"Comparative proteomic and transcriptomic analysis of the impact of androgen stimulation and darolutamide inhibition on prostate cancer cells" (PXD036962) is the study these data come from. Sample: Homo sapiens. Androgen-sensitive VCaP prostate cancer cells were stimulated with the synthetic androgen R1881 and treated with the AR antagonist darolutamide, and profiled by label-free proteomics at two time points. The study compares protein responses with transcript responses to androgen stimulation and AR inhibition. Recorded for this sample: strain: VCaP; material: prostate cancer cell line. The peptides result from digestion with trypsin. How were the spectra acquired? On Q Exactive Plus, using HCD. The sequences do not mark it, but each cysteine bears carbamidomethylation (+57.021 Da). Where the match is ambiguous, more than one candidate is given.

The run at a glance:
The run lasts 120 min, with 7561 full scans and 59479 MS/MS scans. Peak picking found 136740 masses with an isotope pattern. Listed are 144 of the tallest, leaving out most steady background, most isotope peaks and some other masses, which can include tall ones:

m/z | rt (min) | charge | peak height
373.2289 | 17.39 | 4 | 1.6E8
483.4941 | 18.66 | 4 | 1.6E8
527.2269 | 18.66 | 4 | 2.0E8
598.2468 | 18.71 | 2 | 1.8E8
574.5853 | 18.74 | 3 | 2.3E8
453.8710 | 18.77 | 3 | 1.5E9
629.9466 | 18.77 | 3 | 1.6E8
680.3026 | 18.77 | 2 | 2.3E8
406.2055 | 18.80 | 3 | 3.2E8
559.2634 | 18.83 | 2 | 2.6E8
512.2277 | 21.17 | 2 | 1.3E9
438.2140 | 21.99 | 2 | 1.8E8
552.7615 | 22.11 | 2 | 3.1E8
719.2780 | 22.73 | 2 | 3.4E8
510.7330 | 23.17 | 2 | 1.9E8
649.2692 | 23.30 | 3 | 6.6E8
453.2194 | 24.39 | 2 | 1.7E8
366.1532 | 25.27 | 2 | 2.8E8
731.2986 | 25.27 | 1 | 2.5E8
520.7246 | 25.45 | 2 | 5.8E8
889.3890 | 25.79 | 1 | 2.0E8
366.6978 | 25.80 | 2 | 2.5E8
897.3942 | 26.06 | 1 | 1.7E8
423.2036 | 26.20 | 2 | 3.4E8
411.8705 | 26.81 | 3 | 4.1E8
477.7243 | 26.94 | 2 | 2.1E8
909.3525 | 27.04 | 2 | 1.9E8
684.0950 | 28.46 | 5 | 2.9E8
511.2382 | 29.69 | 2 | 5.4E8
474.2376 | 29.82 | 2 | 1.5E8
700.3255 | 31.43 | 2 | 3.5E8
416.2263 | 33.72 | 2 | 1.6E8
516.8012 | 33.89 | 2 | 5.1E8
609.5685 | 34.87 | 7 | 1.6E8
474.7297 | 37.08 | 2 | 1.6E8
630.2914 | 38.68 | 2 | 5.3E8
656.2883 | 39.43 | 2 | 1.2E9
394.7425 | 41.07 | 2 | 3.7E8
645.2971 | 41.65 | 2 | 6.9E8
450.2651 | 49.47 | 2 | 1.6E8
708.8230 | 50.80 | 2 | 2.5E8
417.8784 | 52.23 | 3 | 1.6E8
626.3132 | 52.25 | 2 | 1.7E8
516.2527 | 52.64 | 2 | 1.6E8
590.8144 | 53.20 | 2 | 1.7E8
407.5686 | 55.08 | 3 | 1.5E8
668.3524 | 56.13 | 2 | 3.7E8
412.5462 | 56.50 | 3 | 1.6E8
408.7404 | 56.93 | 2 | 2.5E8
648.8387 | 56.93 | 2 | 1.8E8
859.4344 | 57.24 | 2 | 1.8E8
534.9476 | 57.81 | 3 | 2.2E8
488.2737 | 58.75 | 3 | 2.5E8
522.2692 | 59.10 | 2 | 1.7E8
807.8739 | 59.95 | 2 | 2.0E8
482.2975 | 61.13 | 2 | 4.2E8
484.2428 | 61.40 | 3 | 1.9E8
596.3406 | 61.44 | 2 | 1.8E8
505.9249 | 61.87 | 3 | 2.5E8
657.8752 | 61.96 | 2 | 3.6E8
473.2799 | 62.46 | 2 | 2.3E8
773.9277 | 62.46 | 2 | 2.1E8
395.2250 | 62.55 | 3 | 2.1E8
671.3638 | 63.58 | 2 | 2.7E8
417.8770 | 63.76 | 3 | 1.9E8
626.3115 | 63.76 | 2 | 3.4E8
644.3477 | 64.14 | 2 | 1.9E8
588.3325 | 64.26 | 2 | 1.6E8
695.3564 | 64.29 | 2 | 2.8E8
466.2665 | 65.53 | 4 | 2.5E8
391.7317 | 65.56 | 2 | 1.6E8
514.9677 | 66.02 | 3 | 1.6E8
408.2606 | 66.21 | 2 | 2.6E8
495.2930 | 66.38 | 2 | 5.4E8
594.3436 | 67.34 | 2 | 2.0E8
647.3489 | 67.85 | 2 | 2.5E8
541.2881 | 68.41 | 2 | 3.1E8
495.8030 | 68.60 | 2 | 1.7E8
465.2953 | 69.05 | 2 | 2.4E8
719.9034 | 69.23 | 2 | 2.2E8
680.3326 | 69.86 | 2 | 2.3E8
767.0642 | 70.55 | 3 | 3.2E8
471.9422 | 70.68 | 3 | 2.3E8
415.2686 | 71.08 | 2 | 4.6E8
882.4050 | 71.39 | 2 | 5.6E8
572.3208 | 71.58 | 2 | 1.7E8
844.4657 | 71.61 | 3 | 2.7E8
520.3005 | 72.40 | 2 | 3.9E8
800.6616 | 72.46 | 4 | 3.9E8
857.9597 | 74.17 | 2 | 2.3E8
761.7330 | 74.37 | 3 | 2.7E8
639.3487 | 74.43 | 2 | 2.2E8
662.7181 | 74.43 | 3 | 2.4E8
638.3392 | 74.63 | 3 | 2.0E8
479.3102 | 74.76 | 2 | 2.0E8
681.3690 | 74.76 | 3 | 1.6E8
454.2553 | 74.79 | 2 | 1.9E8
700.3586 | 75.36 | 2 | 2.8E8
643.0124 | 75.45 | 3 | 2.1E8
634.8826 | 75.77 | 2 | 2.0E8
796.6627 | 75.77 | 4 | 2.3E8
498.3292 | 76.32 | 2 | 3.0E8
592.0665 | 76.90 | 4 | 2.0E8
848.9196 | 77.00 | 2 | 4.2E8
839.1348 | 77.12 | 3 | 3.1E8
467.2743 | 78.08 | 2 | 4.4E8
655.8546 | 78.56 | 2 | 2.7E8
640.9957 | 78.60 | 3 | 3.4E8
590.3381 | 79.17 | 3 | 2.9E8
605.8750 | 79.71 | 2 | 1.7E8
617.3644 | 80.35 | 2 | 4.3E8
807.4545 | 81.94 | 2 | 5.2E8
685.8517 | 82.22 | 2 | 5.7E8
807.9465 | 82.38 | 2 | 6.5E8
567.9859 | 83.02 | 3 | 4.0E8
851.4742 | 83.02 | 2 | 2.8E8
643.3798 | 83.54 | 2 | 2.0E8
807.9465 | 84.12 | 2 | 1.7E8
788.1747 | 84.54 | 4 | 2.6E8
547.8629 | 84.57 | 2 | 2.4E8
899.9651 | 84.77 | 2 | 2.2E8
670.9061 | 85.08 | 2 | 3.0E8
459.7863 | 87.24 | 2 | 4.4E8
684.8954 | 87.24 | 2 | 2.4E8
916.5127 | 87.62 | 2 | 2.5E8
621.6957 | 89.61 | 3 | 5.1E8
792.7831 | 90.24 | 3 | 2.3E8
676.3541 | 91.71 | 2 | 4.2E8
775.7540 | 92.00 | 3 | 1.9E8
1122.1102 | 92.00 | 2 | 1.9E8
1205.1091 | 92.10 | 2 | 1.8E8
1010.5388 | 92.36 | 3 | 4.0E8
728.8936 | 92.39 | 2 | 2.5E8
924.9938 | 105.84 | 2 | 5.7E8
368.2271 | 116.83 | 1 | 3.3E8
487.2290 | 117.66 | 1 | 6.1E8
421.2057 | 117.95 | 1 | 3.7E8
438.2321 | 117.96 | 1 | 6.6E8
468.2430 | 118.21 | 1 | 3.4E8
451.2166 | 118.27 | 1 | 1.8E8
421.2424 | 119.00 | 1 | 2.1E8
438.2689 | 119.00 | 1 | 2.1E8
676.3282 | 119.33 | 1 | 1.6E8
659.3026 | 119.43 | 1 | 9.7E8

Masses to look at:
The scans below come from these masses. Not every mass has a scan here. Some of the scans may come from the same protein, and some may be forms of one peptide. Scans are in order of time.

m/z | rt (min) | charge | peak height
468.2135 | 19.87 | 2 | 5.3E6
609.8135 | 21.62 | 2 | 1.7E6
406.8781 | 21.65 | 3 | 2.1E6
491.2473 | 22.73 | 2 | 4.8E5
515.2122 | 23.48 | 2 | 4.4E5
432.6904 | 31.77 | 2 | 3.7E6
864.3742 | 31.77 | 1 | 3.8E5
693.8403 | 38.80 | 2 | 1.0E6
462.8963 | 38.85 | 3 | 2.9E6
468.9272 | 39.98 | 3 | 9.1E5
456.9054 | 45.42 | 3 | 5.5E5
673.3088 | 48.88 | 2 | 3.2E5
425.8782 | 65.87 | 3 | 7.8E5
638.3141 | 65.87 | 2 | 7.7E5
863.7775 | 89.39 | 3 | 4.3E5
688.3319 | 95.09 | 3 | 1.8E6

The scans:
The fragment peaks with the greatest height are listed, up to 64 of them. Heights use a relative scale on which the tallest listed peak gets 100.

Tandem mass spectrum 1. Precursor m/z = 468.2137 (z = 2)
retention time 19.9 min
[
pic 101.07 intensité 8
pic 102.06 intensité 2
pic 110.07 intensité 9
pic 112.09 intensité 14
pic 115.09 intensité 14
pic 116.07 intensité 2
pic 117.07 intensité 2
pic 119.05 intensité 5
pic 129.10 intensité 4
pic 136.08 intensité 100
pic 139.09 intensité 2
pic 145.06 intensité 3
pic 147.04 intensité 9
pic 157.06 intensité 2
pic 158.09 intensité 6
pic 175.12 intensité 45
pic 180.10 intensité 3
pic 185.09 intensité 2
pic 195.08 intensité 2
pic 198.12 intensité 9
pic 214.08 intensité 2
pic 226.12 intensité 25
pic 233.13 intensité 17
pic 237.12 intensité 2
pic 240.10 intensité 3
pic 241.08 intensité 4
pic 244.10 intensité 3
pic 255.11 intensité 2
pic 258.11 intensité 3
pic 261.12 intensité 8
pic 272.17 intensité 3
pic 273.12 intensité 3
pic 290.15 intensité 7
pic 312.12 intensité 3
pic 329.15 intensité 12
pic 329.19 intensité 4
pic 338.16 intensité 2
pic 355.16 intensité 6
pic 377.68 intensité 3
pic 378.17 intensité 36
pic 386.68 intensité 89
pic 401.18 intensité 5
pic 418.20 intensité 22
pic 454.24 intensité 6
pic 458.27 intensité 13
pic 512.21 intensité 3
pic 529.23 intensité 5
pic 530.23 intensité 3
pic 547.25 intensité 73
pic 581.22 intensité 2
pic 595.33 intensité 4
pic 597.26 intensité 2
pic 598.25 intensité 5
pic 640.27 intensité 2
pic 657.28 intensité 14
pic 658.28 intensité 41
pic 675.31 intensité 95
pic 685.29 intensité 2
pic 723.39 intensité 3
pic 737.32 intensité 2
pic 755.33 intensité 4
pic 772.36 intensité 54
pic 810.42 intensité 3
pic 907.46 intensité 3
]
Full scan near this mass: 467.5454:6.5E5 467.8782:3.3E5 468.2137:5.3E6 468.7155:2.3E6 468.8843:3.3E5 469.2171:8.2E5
Proposed peptide: YPQEQDR
Assignment confidence: high
Source protein: Sugar transporter SWEET1 (SLC50A1, Q9BRV3)
Ions assigned: imm(Q) 101.07 | imm(E) 102.06 | imm(R-NH3) 112.09 | imm(Y) 136.08 | y1-NH3 158.09 | y1 175.12 | int. PQ-CO 198.12 | int. PQ 226.12 | a2 233.13 | int. QE-H2O 240.10 | int. QE 258.11 | b2 261.12 | y2-NH3 273.12 | y2 290.15 | y5-H2O++ 329.15 | y5++ 338.16 | int. PQE 355.16 | y6-H2O++ 377.68 | y6-NH3++ 378.17 | y6++ 386.68 | y3-NH3 401.18 | y3 418.20 | y4-H2O 529.23 | y4-NH3 530.23 | y4 547.25 | int. PQEQD 598.25 | y5-NH3 658.28 | y5 675.31 | y6-NH3 755.33 | y6 772.36

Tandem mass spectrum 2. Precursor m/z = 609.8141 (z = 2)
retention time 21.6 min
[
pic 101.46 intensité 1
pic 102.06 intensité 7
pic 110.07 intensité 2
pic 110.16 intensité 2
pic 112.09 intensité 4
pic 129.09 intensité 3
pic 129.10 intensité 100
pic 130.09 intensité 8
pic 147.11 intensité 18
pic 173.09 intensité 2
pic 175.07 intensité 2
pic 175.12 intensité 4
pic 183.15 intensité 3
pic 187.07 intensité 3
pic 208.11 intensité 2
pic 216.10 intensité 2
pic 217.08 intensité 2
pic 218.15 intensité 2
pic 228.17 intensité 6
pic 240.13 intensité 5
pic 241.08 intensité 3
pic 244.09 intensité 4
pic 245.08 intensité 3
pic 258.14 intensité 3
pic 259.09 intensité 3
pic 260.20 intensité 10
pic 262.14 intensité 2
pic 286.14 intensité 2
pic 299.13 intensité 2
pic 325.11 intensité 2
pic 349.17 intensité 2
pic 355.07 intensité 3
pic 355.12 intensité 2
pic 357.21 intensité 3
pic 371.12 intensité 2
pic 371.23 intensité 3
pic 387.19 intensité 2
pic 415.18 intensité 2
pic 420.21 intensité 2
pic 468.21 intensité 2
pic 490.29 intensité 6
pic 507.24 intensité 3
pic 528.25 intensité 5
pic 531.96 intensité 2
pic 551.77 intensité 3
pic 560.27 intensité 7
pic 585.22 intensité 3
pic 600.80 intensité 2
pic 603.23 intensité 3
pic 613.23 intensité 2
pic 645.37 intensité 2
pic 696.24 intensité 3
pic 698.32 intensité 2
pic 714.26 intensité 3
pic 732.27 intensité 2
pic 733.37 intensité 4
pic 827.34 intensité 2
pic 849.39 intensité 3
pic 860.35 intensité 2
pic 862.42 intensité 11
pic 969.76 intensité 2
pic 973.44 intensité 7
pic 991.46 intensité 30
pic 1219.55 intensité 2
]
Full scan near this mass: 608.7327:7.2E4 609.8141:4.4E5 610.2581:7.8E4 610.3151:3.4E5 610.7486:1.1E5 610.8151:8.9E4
Proposed peptide: VKEENETEIK
Assignment confidence: high
Source protein: AT-rich interactive domain-containing protein 4B (ARID4B, Q4LE39)
Ions assigned: imm(E) 102.06 | y1-H2O 129.10 | y1-NH3 130.09 | y1 147.11 | b2 228.17 | y2 260.20 | b3 357.21 | y3-H2O 371.23 | int. KEE 387.19 | y4 490.29 | b9-NH3++ 528.25 | y9-NH3++ 551.77 | y9++ 560.27 | precursor-H2O++ 600.80 | y6 733.37 | y7 862.42 | y8-H2O 973.44 | y8 991.46

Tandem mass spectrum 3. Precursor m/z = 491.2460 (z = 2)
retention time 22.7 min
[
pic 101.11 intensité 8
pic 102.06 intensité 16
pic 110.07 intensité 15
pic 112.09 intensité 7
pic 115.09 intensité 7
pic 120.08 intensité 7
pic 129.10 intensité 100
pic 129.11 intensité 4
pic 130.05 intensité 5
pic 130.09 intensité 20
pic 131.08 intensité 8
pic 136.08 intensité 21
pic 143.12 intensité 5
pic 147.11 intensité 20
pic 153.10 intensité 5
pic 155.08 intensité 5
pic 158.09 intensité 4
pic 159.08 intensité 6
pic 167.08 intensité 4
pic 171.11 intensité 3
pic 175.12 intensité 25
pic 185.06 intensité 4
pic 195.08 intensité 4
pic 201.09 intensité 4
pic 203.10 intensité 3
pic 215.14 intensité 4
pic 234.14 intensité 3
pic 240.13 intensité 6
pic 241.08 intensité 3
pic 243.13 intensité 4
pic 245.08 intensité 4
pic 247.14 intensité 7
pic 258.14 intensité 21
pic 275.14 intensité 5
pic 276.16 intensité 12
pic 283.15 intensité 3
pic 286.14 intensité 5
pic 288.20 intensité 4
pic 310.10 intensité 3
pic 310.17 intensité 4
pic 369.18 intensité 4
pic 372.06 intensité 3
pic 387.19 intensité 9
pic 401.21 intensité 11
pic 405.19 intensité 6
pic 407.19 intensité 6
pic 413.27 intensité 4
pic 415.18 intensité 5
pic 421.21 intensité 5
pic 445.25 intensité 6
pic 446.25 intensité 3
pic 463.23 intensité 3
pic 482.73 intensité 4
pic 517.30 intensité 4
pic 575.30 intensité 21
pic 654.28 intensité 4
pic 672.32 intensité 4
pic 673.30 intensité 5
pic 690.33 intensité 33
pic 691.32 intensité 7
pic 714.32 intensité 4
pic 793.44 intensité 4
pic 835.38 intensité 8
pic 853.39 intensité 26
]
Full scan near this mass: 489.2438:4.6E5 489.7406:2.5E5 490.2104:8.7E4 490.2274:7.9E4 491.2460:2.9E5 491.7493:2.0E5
Proposed peptide: KYN[Deamidated]GLEEK
Assignment confidence: high
Source protein: AT-rich interactive domain-containing protein 4B (ARID4B, Q4LE39)
Ions assigned: a1 101.11 | imm(E) 102.06 | y1-H2O 129.10 | y1-NH3 130.09 | imm(Y) 136.08 | y1 147.11 | y2-H2O 258.14 | b2-NH3 275.14 | y2 276.16 | int. N[Deamidated]GL 286.14 | y3-H2O 387.19 | y3 405.19 | b3 407.19 | int. N[Deamidated]GLE 415.18 | precursor-NH3++ 482.73 | y5 575.30 | y6-H2O 672.32 | y6-NH3 673.30 | y6 690.33 | b7 835.38 | y7 853.39

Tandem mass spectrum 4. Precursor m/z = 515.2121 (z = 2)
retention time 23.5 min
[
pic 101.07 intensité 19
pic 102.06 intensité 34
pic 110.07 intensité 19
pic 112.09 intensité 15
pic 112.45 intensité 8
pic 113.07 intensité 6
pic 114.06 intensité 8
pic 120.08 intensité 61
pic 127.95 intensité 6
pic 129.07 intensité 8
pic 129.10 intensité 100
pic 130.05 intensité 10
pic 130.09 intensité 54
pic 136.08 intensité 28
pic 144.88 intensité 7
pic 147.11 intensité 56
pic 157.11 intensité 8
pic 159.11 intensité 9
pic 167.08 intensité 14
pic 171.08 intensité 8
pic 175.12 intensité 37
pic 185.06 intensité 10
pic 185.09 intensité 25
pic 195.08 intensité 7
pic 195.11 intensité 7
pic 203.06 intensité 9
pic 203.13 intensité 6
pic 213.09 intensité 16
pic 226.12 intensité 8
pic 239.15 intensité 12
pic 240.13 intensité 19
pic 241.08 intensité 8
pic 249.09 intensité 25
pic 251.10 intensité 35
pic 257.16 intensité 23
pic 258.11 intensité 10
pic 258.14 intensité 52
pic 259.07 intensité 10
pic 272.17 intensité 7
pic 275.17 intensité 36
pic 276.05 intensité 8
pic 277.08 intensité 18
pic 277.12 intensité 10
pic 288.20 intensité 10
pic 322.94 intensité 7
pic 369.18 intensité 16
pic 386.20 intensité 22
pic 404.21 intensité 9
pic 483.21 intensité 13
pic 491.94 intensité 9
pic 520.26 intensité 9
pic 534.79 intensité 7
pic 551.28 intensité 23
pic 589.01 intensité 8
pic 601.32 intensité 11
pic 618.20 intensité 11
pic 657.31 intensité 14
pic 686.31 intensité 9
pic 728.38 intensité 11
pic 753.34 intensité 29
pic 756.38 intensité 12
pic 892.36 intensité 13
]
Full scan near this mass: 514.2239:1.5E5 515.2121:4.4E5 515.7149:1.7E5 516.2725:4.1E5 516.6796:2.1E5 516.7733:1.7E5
Proposed peptide: M[Oxidation]ESDFEQK
Assignment confidence: high
Source protein: Protein diaphanous homolog 1 (DIAPH1, O60610)
Ions assigned: imm(Q) 101.07 | imm(E) 102.06 | imm(F) 120.08 | y1-H2O 129.10 | y1-NH3 130.09 | y1 147.11 | b2-CH4SO 213.09 | a2 249.09 | y2-H2O 257.16 | y2-NH3 258.14 | b2-H2O 259.07 | y2 275.17 | b2 277.08 | y3-H2O 386.20 | y3 404.21 | precursor-CH4SO++ 483.21 | y4 551.28 | y6 753.34

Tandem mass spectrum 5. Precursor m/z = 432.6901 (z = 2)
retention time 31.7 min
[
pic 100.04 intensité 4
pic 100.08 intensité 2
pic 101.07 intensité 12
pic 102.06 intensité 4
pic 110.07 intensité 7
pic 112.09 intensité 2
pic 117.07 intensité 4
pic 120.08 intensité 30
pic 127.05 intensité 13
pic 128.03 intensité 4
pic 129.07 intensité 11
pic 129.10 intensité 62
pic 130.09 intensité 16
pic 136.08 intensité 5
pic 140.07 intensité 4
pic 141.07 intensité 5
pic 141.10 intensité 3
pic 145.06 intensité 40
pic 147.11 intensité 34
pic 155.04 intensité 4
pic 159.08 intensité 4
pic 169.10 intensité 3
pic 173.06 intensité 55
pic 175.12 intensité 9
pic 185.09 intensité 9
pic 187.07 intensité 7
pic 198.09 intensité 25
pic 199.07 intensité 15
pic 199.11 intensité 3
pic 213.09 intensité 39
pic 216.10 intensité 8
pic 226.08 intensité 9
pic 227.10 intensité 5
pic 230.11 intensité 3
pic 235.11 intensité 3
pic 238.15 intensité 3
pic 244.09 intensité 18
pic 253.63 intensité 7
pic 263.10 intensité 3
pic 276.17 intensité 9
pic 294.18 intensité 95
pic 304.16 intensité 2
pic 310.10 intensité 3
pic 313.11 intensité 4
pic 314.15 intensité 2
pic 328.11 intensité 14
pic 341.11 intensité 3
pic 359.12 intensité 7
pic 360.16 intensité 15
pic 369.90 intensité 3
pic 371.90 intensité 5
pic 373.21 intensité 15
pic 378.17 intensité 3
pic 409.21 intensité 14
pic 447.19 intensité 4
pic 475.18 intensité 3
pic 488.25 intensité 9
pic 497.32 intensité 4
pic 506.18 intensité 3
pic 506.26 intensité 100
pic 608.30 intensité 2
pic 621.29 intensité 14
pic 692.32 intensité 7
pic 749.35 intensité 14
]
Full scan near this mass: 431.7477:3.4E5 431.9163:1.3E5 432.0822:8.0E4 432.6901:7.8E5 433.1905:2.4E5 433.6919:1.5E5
Proposed peptide: N[Deamidated]GADPDFK
Assignment confidence: high
Source protein: Protein diaphanous homolog 1 (DIAPH1, O60610)
Ions assigned: int. GA-CO 101.07 | imm(F) 120.08 | int. GA 129.07 | y1-H2O 129.10 | y1-NH3 130.09 | a2 145.06 | y1 147.11 | b2-H2O 155.04 | int. AD-CO 159.08 | b2 173.06 | int. DP-CO 185.09 | int. AD 187.07 | int. DP 213.09 | a3 216.10 | b3-H2O 226.08 | int. DF-CO 235.11 | b3 244.09 | y4++ 253.63 | int. DF 263.10 | y2-H2O 276.17 | y2 294.18 | int. DPD 328.11 | b4-H2O 341.11 | b4 359.12 | int. PDF 360.16 | y3 409.21 | int. DPDF 475.18 | y4-H2O 488.25 | y4 506.26 | y5 621.29 | y6 692.32 | y7 749.35

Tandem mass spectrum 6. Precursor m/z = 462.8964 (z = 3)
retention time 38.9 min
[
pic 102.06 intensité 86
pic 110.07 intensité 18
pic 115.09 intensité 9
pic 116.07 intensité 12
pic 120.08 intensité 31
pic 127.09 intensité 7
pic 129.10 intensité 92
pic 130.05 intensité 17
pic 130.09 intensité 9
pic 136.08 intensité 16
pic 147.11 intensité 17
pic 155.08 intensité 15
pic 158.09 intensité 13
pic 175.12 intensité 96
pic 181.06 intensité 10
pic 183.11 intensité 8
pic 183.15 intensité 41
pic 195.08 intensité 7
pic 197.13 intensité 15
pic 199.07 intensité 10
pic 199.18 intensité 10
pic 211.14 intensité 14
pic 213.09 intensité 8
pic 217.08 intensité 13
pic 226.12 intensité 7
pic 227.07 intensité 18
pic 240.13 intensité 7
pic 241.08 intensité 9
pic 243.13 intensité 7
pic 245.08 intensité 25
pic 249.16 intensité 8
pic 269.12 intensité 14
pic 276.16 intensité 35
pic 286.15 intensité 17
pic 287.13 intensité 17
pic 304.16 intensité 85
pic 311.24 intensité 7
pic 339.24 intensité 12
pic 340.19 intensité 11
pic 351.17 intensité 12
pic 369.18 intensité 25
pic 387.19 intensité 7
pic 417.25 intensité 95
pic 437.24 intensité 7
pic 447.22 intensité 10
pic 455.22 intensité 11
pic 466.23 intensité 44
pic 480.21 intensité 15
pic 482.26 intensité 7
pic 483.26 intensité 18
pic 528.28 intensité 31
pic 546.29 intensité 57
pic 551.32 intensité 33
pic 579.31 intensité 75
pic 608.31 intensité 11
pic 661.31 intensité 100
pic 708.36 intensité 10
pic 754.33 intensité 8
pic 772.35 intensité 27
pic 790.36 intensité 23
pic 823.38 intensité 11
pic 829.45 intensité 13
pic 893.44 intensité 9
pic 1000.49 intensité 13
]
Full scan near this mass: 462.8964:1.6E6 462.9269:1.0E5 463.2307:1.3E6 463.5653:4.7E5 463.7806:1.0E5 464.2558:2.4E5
Proposed peptide: EEKPIEDEIER
Assignment confidence: high
Source protein: AT-rich interactive domain-containing protein 4B (ARID4B, Q4LE39)
Ions assigned: a1 102.06 | y1-NH3 158.09 | y1 175.12 | int. PI-CO 183.15 | int. PI 211.14 | int. ED-CO 217.08 | int. ED-H2O 227.07 | b2-H2O 241.08 | int. IE 243.13 | int. ED 245.08 | y2-H2O 286.15 | y2-NH3 287.13 | y2 304.16 | int. KPI 339.24 | int. PIE 340.19 | b3-H2O 369.18 | b3 387.19 | y3 417.25 | int. PIED 455.22 | b4-H2O 466.23 | y4-H2O 528.28 | y4 546.29 | b5-H2O 579.31 | y5 661.31 | b6-H2O 708.36 | y6-H2O 772.35 | y6 790.36 | b7-H2O 823.38 | y8 1000.49

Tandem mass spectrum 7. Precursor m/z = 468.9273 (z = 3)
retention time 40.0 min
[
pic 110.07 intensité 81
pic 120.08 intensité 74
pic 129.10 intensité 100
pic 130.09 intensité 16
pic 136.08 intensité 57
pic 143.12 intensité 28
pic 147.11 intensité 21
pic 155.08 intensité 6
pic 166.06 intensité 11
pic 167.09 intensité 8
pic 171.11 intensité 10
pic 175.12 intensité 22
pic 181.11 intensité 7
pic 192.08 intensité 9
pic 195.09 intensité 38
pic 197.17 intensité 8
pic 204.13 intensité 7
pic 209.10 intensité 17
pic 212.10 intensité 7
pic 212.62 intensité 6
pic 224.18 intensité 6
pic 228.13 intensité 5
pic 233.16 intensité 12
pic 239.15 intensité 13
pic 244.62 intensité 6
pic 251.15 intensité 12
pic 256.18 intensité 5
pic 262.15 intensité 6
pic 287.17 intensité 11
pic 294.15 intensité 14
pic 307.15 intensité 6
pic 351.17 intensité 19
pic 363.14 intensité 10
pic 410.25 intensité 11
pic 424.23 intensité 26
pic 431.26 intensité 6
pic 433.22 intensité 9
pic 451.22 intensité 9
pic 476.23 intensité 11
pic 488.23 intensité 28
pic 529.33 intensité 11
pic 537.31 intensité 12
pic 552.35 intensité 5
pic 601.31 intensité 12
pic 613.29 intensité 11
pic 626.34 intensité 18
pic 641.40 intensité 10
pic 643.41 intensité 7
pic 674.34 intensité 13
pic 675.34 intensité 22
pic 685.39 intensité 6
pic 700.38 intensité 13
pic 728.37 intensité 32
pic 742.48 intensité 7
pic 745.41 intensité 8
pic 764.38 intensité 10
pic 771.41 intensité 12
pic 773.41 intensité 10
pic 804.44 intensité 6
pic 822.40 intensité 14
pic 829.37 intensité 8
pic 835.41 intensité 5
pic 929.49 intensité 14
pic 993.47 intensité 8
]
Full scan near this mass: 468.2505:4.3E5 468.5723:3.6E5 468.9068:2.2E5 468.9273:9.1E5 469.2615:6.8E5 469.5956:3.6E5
Proposed peptide: KLGLGTAYIHGM[Oxidation]K
Assignment confidence: high
Source protein: Dolichol-phosphate mannosyltransferase subunit 1 (DPM1, O60762)
Ions assigned: imm(H) 110.07 | y1-H2O 129.10 | y1-NH3 130.09 | imm(Y) 136.08 | y1 147.11 | y4-CH4SO++ 212.62 | b2-H2O 224.18 | int. GLG 228.13 | y4++ 244.62 | y3-CH4SO 287.17 | y2 294.15 | y3 351.17 | y4-CH4SO 424.23 | y4 488.23 | y5-CH4SO 537.31 | b6-H2O 552.35 | y5 601.31 | b7 641.40 | y6-CH4SO 700.38 | y6 764.38 | y7-CH4SO 771.41 | y7 835.41 | y9-CH4SO 929.49 | y9 993.47

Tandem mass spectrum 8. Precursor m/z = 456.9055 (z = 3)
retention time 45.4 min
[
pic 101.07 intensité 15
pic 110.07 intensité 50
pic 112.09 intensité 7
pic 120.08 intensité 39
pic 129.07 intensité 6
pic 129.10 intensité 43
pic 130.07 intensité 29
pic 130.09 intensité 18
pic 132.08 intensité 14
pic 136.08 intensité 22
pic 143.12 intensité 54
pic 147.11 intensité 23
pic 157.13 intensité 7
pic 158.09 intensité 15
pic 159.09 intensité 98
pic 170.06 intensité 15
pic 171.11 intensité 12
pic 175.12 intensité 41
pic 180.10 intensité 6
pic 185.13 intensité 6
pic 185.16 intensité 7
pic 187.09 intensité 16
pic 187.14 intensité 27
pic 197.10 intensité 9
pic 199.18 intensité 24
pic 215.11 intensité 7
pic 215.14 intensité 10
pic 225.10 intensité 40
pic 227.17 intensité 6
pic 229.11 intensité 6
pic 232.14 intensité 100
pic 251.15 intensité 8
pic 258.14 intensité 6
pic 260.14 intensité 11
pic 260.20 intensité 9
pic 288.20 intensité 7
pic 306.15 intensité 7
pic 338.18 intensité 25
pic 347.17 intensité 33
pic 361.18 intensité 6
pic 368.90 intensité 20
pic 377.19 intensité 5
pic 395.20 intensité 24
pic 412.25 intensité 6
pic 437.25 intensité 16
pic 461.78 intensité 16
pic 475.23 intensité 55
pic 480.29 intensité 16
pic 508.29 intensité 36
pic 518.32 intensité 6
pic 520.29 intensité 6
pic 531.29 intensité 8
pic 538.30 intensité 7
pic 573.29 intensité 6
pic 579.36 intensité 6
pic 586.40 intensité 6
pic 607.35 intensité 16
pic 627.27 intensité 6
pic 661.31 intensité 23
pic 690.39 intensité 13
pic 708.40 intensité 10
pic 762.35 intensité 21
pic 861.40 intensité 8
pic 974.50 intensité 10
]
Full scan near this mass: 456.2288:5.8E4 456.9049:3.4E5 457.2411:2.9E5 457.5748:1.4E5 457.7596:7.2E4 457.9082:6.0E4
Proposed peptide: AVSHLVTWQDGR
Assignment confidence: high
Source protein: Sedoheptulokinase (SHPK, Q9UHJ6)
Ions assigned: imm(Q) 101.07 | imm(H) 110.07 | imm(R-NH3) 112.09 | a2 143.12 | y1-NH3 158.09 | imm(W) 159.09 | b2 171.11 | y1 175.12 | int. SH-CO 197.10 | y2-NH3 215.11 | int. SH 225.10 | y4-H2O++ 229.11 | y2 232.14 | int. HL 251.15 | b3 258.14 | int. SHL 338.18 | y3 347.17 | b4-H2O 377.19 | b4 395.20 | int. VSHL 437.25 | y4 475.23 | a5 480.29 | b5 508.29 | a6 579.36 | b6 607.35 | y5 661.31 | b7-H2O 690.39 | b7 708.40 | y6 762.35

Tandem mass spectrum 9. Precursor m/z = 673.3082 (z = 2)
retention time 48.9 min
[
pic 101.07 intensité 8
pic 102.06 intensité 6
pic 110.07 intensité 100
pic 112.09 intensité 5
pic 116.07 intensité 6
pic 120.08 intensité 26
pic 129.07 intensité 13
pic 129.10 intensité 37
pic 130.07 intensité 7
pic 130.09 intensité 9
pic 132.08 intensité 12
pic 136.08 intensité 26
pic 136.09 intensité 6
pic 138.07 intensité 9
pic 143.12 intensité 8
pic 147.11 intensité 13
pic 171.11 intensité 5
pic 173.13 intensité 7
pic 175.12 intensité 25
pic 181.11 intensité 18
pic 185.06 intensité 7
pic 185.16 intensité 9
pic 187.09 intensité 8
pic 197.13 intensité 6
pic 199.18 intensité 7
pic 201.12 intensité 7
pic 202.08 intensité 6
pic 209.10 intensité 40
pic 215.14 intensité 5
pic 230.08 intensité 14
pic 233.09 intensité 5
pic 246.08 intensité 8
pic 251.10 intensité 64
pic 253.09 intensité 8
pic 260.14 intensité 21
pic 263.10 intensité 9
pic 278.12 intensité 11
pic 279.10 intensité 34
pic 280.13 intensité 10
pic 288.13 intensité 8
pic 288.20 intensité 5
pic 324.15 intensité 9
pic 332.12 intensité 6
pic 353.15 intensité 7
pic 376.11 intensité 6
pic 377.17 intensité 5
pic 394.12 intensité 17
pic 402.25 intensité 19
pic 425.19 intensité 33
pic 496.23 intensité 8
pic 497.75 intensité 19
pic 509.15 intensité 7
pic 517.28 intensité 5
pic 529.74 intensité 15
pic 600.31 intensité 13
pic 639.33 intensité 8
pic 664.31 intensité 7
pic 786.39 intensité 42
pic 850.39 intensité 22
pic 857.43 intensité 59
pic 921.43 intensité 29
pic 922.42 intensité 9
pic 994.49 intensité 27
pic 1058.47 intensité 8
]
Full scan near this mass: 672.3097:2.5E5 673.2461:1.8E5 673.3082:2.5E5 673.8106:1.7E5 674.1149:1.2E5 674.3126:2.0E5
Proposed peptide: TWHAWM[Oxidation]DNIR
Assignment confidence: high
Source protein: Valine--tRNA ligase (VARS1, P26640)
Ions assigned: imm(H) 110.07 | imm(R-NH3) 112.09 | y1 175.12 | a2 260.14 | b2 288.13 | y2 288.20 | y5-NH3++ 324.15 | y3 402.25 | b3 425.19 | b4 496.23 | y8-CH4SO++ 497.75 | y4 517.28 | y8++ 529.74 | y5-CH4SO 600.31 | y5 664.31 | y6-CH4SO 786.39 | y6 850.39 | y7-CH4SO 857.43 | y7 921.43 | y8-CH4SO 994.49 | y8 1058.47

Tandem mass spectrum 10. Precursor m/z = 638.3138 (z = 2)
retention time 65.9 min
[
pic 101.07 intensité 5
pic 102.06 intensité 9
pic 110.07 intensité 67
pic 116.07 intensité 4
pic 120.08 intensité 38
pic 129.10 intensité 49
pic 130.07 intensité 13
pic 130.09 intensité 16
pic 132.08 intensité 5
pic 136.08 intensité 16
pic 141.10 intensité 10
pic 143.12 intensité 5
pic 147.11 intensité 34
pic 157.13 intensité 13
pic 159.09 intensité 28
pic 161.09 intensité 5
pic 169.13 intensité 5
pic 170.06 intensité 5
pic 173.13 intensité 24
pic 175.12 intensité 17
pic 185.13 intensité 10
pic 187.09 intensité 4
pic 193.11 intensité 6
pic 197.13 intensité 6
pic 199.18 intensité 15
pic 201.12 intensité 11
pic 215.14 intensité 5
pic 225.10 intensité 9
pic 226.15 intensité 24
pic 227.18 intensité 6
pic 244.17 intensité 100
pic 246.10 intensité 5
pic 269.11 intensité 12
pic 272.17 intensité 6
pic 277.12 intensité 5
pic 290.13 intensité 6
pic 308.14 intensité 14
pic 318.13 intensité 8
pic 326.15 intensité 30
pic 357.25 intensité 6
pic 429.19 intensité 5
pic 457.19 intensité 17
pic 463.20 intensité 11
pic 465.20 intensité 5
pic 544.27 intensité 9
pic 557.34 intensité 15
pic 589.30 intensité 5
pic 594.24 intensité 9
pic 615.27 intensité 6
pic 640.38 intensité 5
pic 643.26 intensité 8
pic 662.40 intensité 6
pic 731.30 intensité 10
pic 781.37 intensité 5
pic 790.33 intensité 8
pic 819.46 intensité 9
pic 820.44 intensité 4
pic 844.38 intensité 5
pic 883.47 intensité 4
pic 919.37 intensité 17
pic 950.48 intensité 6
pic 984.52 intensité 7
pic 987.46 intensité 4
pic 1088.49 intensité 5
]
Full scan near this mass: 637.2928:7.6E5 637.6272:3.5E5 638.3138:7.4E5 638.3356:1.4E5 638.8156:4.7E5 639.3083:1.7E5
Proposed peptide: TSHMWFEIPK
Assignment confidence: high
Source protein: Sedoheptulokinase (SHPK, Q9UHJ6)
Ions assigned: imm(E) 102.06 | imm(H) 110.07 | imm(F) 120.08 | y1-H2O 129.10 | y1-NH3 130.09 | y1 147.11 | imm(W) 159.09 | a2 161.09 | int. SH 225.10 | y2-H2O 226.15 | y2 244.17 | int. HM 269.11 | int. FE 277.12 | b3-H2O 308.14 | int. MW 318.13 | b3 326.15 | y3 357.25 | a4 429.19 | b4 457.19 | int. WFE 463.20 | int. MWF 465.20 | y8++ 544.27 | int. MWFE 594.24 | a5 615.27 | b5 643.26 | b6 790.33 | b7 919.37 | y7 950.48

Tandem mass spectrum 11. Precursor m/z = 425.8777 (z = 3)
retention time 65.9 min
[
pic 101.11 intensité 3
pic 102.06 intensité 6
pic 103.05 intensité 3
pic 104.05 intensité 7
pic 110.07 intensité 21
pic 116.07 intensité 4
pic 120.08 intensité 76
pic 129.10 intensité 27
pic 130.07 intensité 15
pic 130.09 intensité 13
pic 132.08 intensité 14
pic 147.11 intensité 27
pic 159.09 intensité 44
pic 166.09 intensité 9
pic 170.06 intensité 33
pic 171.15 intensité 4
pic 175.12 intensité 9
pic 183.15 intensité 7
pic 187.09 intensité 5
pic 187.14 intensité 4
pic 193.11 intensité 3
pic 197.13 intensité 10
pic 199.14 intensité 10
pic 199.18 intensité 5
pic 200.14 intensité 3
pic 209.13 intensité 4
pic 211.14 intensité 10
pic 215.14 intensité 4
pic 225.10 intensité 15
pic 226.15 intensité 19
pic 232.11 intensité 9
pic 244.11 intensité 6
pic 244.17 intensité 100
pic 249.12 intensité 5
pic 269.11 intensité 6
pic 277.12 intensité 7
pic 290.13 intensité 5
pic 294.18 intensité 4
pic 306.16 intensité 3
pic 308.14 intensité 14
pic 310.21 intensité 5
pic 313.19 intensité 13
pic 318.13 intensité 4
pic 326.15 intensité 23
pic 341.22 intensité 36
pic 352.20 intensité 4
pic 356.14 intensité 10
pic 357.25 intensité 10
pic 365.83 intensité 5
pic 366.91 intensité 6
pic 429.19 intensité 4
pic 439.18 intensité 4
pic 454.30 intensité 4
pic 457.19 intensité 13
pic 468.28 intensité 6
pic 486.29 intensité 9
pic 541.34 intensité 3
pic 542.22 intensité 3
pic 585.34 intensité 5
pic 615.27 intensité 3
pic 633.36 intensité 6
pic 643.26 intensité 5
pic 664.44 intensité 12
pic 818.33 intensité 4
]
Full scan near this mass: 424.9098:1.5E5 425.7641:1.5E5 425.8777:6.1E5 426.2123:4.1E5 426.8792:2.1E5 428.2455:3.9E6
Same neutral mass as scan 10, at another charge and at about the same time. The peaks in common include that scan's b3, b4, b5, y1, y2 and y3.
Proposed peptide: TSHMWFEIPK
Assignment confidence: high
Source protein: Sedoheptulokinase (SHPK, Q9UHJ6)
Ions assigned: imm(K) 101.11 | imm(E) 102.06 | imm(M) 104.05 | imm(H) 110.07 | imm(F) 120.08 | y1-H2O 129.10 | y1-NH3 130.09 | y1 147.11 | imm(W) 159.09 | int. IP-CO 183.15 | int. IP 211.14 | int. SH 225.10 | y2-H2O 226.15 | y2 244.17 | int. FE-CO 249.12 | int. HM 269.11 | int. FE 277.12 | b3-H2O 308.14 | int. MW 318.13 | b3 326.15 | int. SHM 356.14 | y3 357.25 | a4 429.19 | b4-H2O 439.18 | b4 457.19 | y4-H2O 468.28 | y4 486.29 | int. SHMW 542.22 | a5 615.27 | y5 633.36 | b5 643.26

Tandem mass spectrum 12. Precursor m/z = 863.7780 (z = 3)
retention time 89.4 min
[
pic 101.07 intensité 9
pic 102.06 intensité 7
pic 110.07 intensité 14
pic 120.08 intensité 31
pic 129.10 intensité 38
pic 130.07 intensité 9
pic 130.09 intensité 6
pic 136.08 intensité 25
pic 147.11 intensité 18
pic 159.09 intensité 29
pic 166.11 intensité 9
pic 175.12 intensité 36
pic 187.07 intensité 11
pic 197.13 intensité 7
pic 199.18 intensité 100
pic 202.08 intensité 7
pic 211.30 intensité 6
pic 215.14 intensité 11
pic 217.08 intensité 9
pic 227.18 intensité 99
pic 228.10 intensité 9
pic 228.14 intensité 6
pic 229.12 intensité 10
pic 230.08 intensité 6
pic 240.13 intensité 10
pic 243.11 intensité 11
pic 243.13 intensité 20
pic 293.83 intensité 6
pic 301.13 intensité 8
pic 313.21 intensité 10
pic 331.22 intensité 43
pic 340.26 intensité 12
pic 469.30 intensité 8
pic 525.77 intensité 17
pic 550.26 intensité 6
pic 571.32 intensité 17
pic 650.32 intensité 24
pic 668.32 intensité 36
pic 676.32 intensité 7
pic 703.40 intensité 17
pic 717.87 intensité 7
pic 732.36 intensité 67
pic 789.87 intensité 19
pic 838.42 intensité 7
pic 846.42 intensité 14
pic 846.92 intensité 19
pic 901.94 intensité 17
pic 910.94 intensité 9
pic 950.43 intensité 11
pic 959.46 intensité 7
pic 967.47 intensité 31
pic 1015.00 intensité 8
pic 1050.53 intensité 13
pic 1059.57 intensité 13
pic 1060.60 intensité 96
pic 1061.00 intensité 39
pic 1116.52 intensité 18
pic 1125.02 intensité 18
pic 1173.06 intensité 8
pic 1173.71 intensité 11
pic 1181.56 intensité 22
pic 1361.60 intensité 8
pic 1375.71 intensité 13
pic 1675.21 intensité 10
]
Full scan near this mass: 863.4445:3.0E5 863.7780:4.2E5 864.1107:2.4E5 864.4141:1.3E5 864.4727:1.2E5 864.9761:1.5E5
Proposed peptide: LLLEWNQLDLANDEIFTNDRR via the M+1 peak
Assignment confidence: high
Source protein: Transient receptor potential cation channel subfamily M member 8 (TRPM8, Q7Z2W7)
Ions assigned: imm(Q) 101.07 | imm(E) 102.06 | imm(F) 120.08 | imm(W) 159.09 | y2++ 166.11 | y1 175.12 | a2 199.18 | int. ND-CO 202.08 | int. LE-CO 215.14 | b2 227.18 | int. LD 229.12 | int. ND 230.08 | int. NQ 243.11 | int. LE 243.13 | int. WN 301.13 | y2-H2O 313.21 | y2 331.22 | b3 340.26 | b4 469.30 | y8++ 525.77 | y12++ 732.36 | y13++ 789.87 | y14++ 846.42 | y14++ iso1 846.92 | y15-NH3++ 901.94 | y16++ 967.47 | y8 1050.53 | y18-NH3++ 1116.52 | y18++ 1125.02 | y19-NH3++ 1173.06 | y19++ 1181.56

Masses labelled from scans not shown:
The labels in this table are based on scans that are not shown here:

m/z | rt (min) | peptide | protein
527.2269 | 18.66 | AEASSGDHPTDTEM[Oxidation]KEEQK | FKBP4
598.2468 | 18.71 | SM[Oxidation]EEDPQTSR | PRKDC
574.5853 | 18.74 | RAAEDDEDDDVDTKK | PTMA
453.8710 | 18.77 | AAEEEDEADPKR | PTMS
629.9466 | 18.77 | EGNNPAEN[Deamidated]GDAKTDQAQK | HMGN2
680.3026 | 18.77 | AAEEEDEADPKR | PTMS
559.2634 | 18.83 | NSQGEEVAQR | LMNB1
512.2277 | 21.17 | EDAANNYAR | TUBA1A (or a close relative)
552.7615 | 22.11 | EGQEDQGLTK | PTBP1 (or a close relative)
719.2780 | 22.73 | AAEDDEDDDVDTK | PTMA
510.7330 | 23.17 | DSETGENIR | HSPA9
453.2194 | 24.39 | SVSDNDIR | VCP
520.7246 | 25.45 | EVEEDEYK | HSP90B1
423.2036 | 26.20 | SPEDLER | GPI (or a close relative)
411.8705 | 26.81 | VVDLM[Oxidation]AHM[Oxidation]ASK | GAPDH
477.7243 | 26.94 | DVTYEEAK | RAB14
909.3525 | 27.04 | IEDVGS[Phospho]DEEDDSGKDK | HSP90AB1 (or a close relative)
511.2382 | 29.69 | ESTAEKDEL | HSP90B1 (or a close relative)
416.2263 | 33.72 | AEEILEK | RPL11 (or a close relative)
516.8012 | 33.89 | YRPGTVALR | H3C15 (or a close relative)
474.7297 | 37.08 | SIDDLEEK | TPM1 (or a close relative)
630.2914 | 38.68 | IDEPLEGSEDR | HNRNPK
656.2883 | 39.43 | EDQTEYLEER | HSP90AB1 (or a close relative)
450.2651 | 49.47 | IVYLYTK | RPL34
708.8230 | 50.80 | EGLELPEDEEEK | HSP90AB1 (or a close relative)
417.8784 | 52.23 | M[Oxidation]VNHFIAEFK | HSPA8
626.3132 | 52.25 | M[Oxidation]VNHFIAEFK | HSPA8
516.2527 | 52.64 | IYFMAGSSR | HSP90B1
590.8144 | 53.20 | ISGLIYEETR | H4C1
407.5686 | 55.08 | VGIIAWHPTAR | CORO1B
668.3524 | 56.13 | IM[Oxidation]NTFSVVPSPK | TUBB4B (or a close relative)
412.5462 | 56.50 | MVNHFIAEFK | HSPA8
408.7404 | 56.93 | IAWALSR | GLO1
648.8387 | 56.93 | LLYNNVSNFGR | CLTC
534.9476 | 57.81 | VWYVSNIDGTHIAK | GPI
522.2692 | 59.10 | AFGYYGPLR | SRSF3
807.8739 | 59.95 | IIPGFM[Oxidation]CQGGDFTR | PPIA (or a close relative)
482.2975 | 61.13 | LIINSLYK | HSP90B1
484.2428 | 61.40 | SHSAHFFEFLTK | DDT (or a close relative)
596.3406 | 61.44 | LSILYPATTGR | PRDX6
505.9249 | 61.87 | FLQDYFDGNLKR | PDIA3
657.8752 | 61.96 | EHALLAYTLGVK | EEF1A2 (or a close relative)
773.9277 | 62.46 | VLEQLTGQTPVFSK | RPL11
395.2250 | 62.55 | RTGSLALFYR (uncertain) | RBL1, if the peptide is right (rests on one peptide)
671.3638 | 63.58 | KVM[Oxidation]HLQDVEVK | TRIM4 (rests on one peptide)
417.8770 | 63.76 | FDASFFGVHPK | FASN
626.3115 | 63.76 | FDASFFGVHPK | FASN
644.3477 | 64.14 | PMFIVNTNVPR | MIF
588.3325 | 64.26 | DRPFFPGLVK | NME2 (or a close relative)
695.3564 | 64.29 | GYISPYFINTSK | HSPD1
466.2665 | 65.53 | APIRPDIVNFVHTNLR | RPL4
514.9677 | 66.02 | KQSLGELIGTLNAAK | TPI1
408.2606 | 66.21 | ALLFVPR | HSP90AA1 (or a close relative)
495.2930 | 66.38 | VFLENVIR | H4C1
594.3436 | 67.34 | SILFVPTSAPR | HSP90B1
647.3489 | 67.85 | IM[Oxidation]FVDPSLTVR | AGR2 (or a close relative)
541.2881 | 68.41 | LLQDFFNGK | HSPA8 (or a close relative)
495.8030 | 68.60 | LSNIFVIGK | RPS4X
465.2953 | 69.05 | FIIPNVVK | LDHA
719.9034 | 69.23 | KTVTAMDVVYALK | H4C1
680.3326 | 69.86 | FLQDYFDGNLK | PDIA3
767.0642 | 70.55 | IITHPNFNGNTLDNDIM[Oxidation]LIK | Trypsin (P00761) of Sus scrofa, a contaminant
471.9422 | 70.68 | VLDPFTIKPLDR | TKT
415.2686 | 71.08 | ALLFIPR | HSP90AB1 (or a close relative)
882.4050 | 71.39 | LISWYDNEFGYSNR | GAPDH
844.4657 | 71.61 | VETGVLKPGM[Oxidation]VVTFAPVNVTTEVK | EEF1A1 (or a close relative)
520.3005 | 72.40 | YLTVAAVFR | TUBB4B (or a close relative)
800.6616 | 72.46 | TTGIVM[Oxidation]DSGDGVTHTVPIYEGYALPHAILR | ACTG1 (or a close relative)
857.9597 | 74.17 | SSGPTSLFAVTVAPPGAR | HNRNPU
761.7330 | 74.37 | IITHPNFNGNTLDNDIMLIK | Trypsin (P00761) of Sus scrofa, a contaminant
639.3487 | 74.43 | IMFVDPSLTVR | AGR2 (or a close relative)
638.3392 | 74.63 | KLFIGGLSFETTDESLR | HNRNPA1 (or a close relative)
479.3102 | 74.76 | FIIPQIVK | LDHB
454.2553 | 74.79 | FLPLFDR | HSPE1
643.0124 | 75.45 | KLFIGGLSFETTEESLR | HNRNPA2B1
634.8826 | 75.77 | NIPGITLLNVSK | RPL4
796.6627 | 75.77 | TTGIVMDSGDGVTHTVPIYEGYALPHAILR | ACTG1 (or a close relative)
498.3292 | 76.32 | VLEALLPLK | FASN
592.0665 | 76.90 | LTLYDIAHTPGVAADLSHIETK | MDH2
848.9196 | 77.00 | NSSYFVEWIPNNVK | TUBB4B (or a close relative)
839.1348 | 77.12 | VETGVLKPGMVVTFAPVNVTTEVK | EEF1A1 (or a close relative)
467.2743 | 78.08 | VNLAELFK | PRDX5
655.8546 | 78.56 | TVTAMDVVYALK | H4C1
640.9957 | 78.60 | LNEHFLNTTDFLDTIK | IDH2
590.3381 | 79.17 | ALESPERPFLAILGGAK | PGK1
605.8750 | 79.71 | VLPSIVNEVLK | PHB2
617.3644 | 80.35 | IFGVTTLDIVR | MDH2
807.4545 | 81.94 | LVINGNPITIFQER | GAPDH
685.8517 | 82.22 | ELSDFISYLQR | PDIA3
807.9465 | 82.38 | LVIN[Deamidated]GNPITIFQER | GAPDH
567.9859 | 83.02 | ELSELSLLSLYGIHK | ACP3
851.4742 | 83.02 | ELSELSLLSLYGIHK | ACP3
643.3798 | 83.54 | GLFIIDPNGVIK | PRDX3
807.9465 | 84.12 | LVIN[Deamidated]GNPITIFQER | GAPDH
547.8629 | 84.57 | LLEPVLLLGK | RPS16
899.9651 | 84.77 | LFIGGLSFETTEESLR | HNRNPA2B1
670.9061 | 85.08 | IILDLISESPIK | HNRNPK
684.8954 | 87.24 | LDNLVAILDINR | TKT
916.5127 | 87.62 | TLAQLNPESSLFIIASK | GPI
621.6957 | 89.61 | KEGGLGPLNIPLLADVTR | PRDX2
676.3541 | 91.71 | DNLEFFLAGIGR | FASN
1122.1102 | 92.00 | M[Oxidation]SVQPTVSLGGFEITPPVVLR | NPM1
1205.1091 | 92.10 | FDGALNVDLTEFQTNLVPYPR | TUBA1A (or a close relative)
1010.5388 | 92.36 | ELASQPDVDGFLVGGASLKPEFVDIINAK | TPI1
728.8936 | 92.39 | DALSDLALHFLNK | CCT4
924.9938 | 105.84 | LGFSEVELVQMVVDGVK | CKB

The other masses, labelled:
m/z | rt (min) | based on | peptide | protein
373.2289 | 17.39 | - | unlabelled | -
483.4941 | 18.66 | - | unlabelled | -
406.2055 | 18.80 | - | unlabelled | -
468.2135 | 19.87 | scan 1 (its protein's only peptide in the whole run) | YPQEQDR | SLC50A1 (rests on one peptide)
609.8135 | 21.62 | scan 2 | VKEENETEIK | ARID4B
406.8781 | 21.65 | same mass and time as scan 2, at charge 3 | VKEENETEIK | ARID4B
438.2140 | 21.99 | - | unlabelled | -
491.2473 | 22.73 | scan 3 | KYN[Deamidated]GLEEK | ARID4B
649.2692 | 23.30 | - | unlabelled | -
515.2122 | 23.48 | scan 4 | M[Oxidation]ESDFEQK | DIAPH1
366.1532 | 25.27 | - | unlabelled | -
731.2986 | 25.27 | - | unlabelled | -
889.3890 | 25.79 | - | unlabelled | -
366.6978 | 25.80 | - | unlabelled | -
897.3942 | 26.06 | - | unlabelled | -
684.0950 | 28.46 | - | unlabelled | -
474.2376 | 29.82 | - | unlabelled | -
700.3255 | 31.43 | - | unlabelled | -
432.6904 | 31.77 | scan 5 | N[Deamidated]GADPDFK | DIAPH1
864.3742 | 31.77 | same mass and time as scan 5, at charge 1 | N[Deamidated]GADPDFK | DIAPH1
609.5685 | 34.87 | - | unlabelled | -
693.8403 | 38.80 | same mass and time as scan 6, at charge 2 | EEKPIEDEIER | ARID4B
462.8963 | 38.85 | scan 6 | EEKPIEDEIER | ARID4B
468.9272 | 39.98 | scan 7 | KLGLGTAYIHGM[Oxidation]K | DPM1
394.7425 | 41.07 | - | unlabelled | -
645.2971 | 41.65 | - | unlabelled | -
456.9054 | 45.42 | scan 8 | AVSHLVTWQDGR | SHPK
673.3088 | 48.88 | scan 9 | TWHAWM[Oxidation]DNIR | VARS1
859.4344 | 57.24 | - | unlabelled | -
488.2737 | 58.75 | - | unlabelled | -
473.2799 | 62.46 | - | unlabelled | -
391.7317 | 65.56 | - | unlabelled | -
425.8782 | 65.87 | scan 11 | TSHMWFEIPK | SHPK
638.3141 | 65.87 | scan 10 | TSHMWFEIPK | SHPK
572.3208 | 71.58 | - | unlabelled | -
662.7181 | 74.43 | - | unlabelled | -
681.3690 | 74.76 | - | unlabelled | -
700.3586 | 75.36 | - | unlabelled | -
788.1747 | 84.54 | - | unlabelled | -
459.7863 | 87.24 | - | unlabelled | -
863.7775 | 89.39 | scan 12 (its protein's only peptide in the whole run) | LLLEWNQLDLANDEIFTNDRR via the M+1 peak | TRPM8 (rests on one peptide)
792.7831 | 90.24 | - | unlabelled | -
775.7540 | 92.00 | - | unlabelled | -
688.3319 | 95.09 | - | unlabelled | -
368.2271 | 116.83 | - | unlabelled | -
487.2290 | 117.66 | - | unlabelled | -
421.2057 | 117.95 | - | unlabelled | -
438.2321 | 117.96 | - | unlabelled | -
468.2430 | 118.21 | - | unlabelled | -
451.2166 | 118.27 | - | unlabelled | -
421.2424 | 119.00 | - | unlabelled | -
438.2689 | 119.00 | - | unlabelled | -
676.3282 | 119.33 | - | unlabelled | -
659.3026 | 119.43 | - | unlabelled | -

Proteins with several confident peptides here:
- Scans 2, 3 and 6: 3 peptides of AT-rich interactive domain-containing protein 4B (ARID4B, Q4LE39). These scans cover residues 428-437, 451-461 and 878-885 of its 1312 residues.
- Scans 4 and 5: 2 peptides of Protein diaphanous homolog 1 (DIAPH1, O60610). These scans cover residues 446-453 and 505-512 of its 1272 residues.
- Scans 8, 10 and 11: 2 peptides of Sedoheptulokinase (SHPK, Q9UHJ6). These scans cover residues 120-131 and 240-249 of its 478 residues.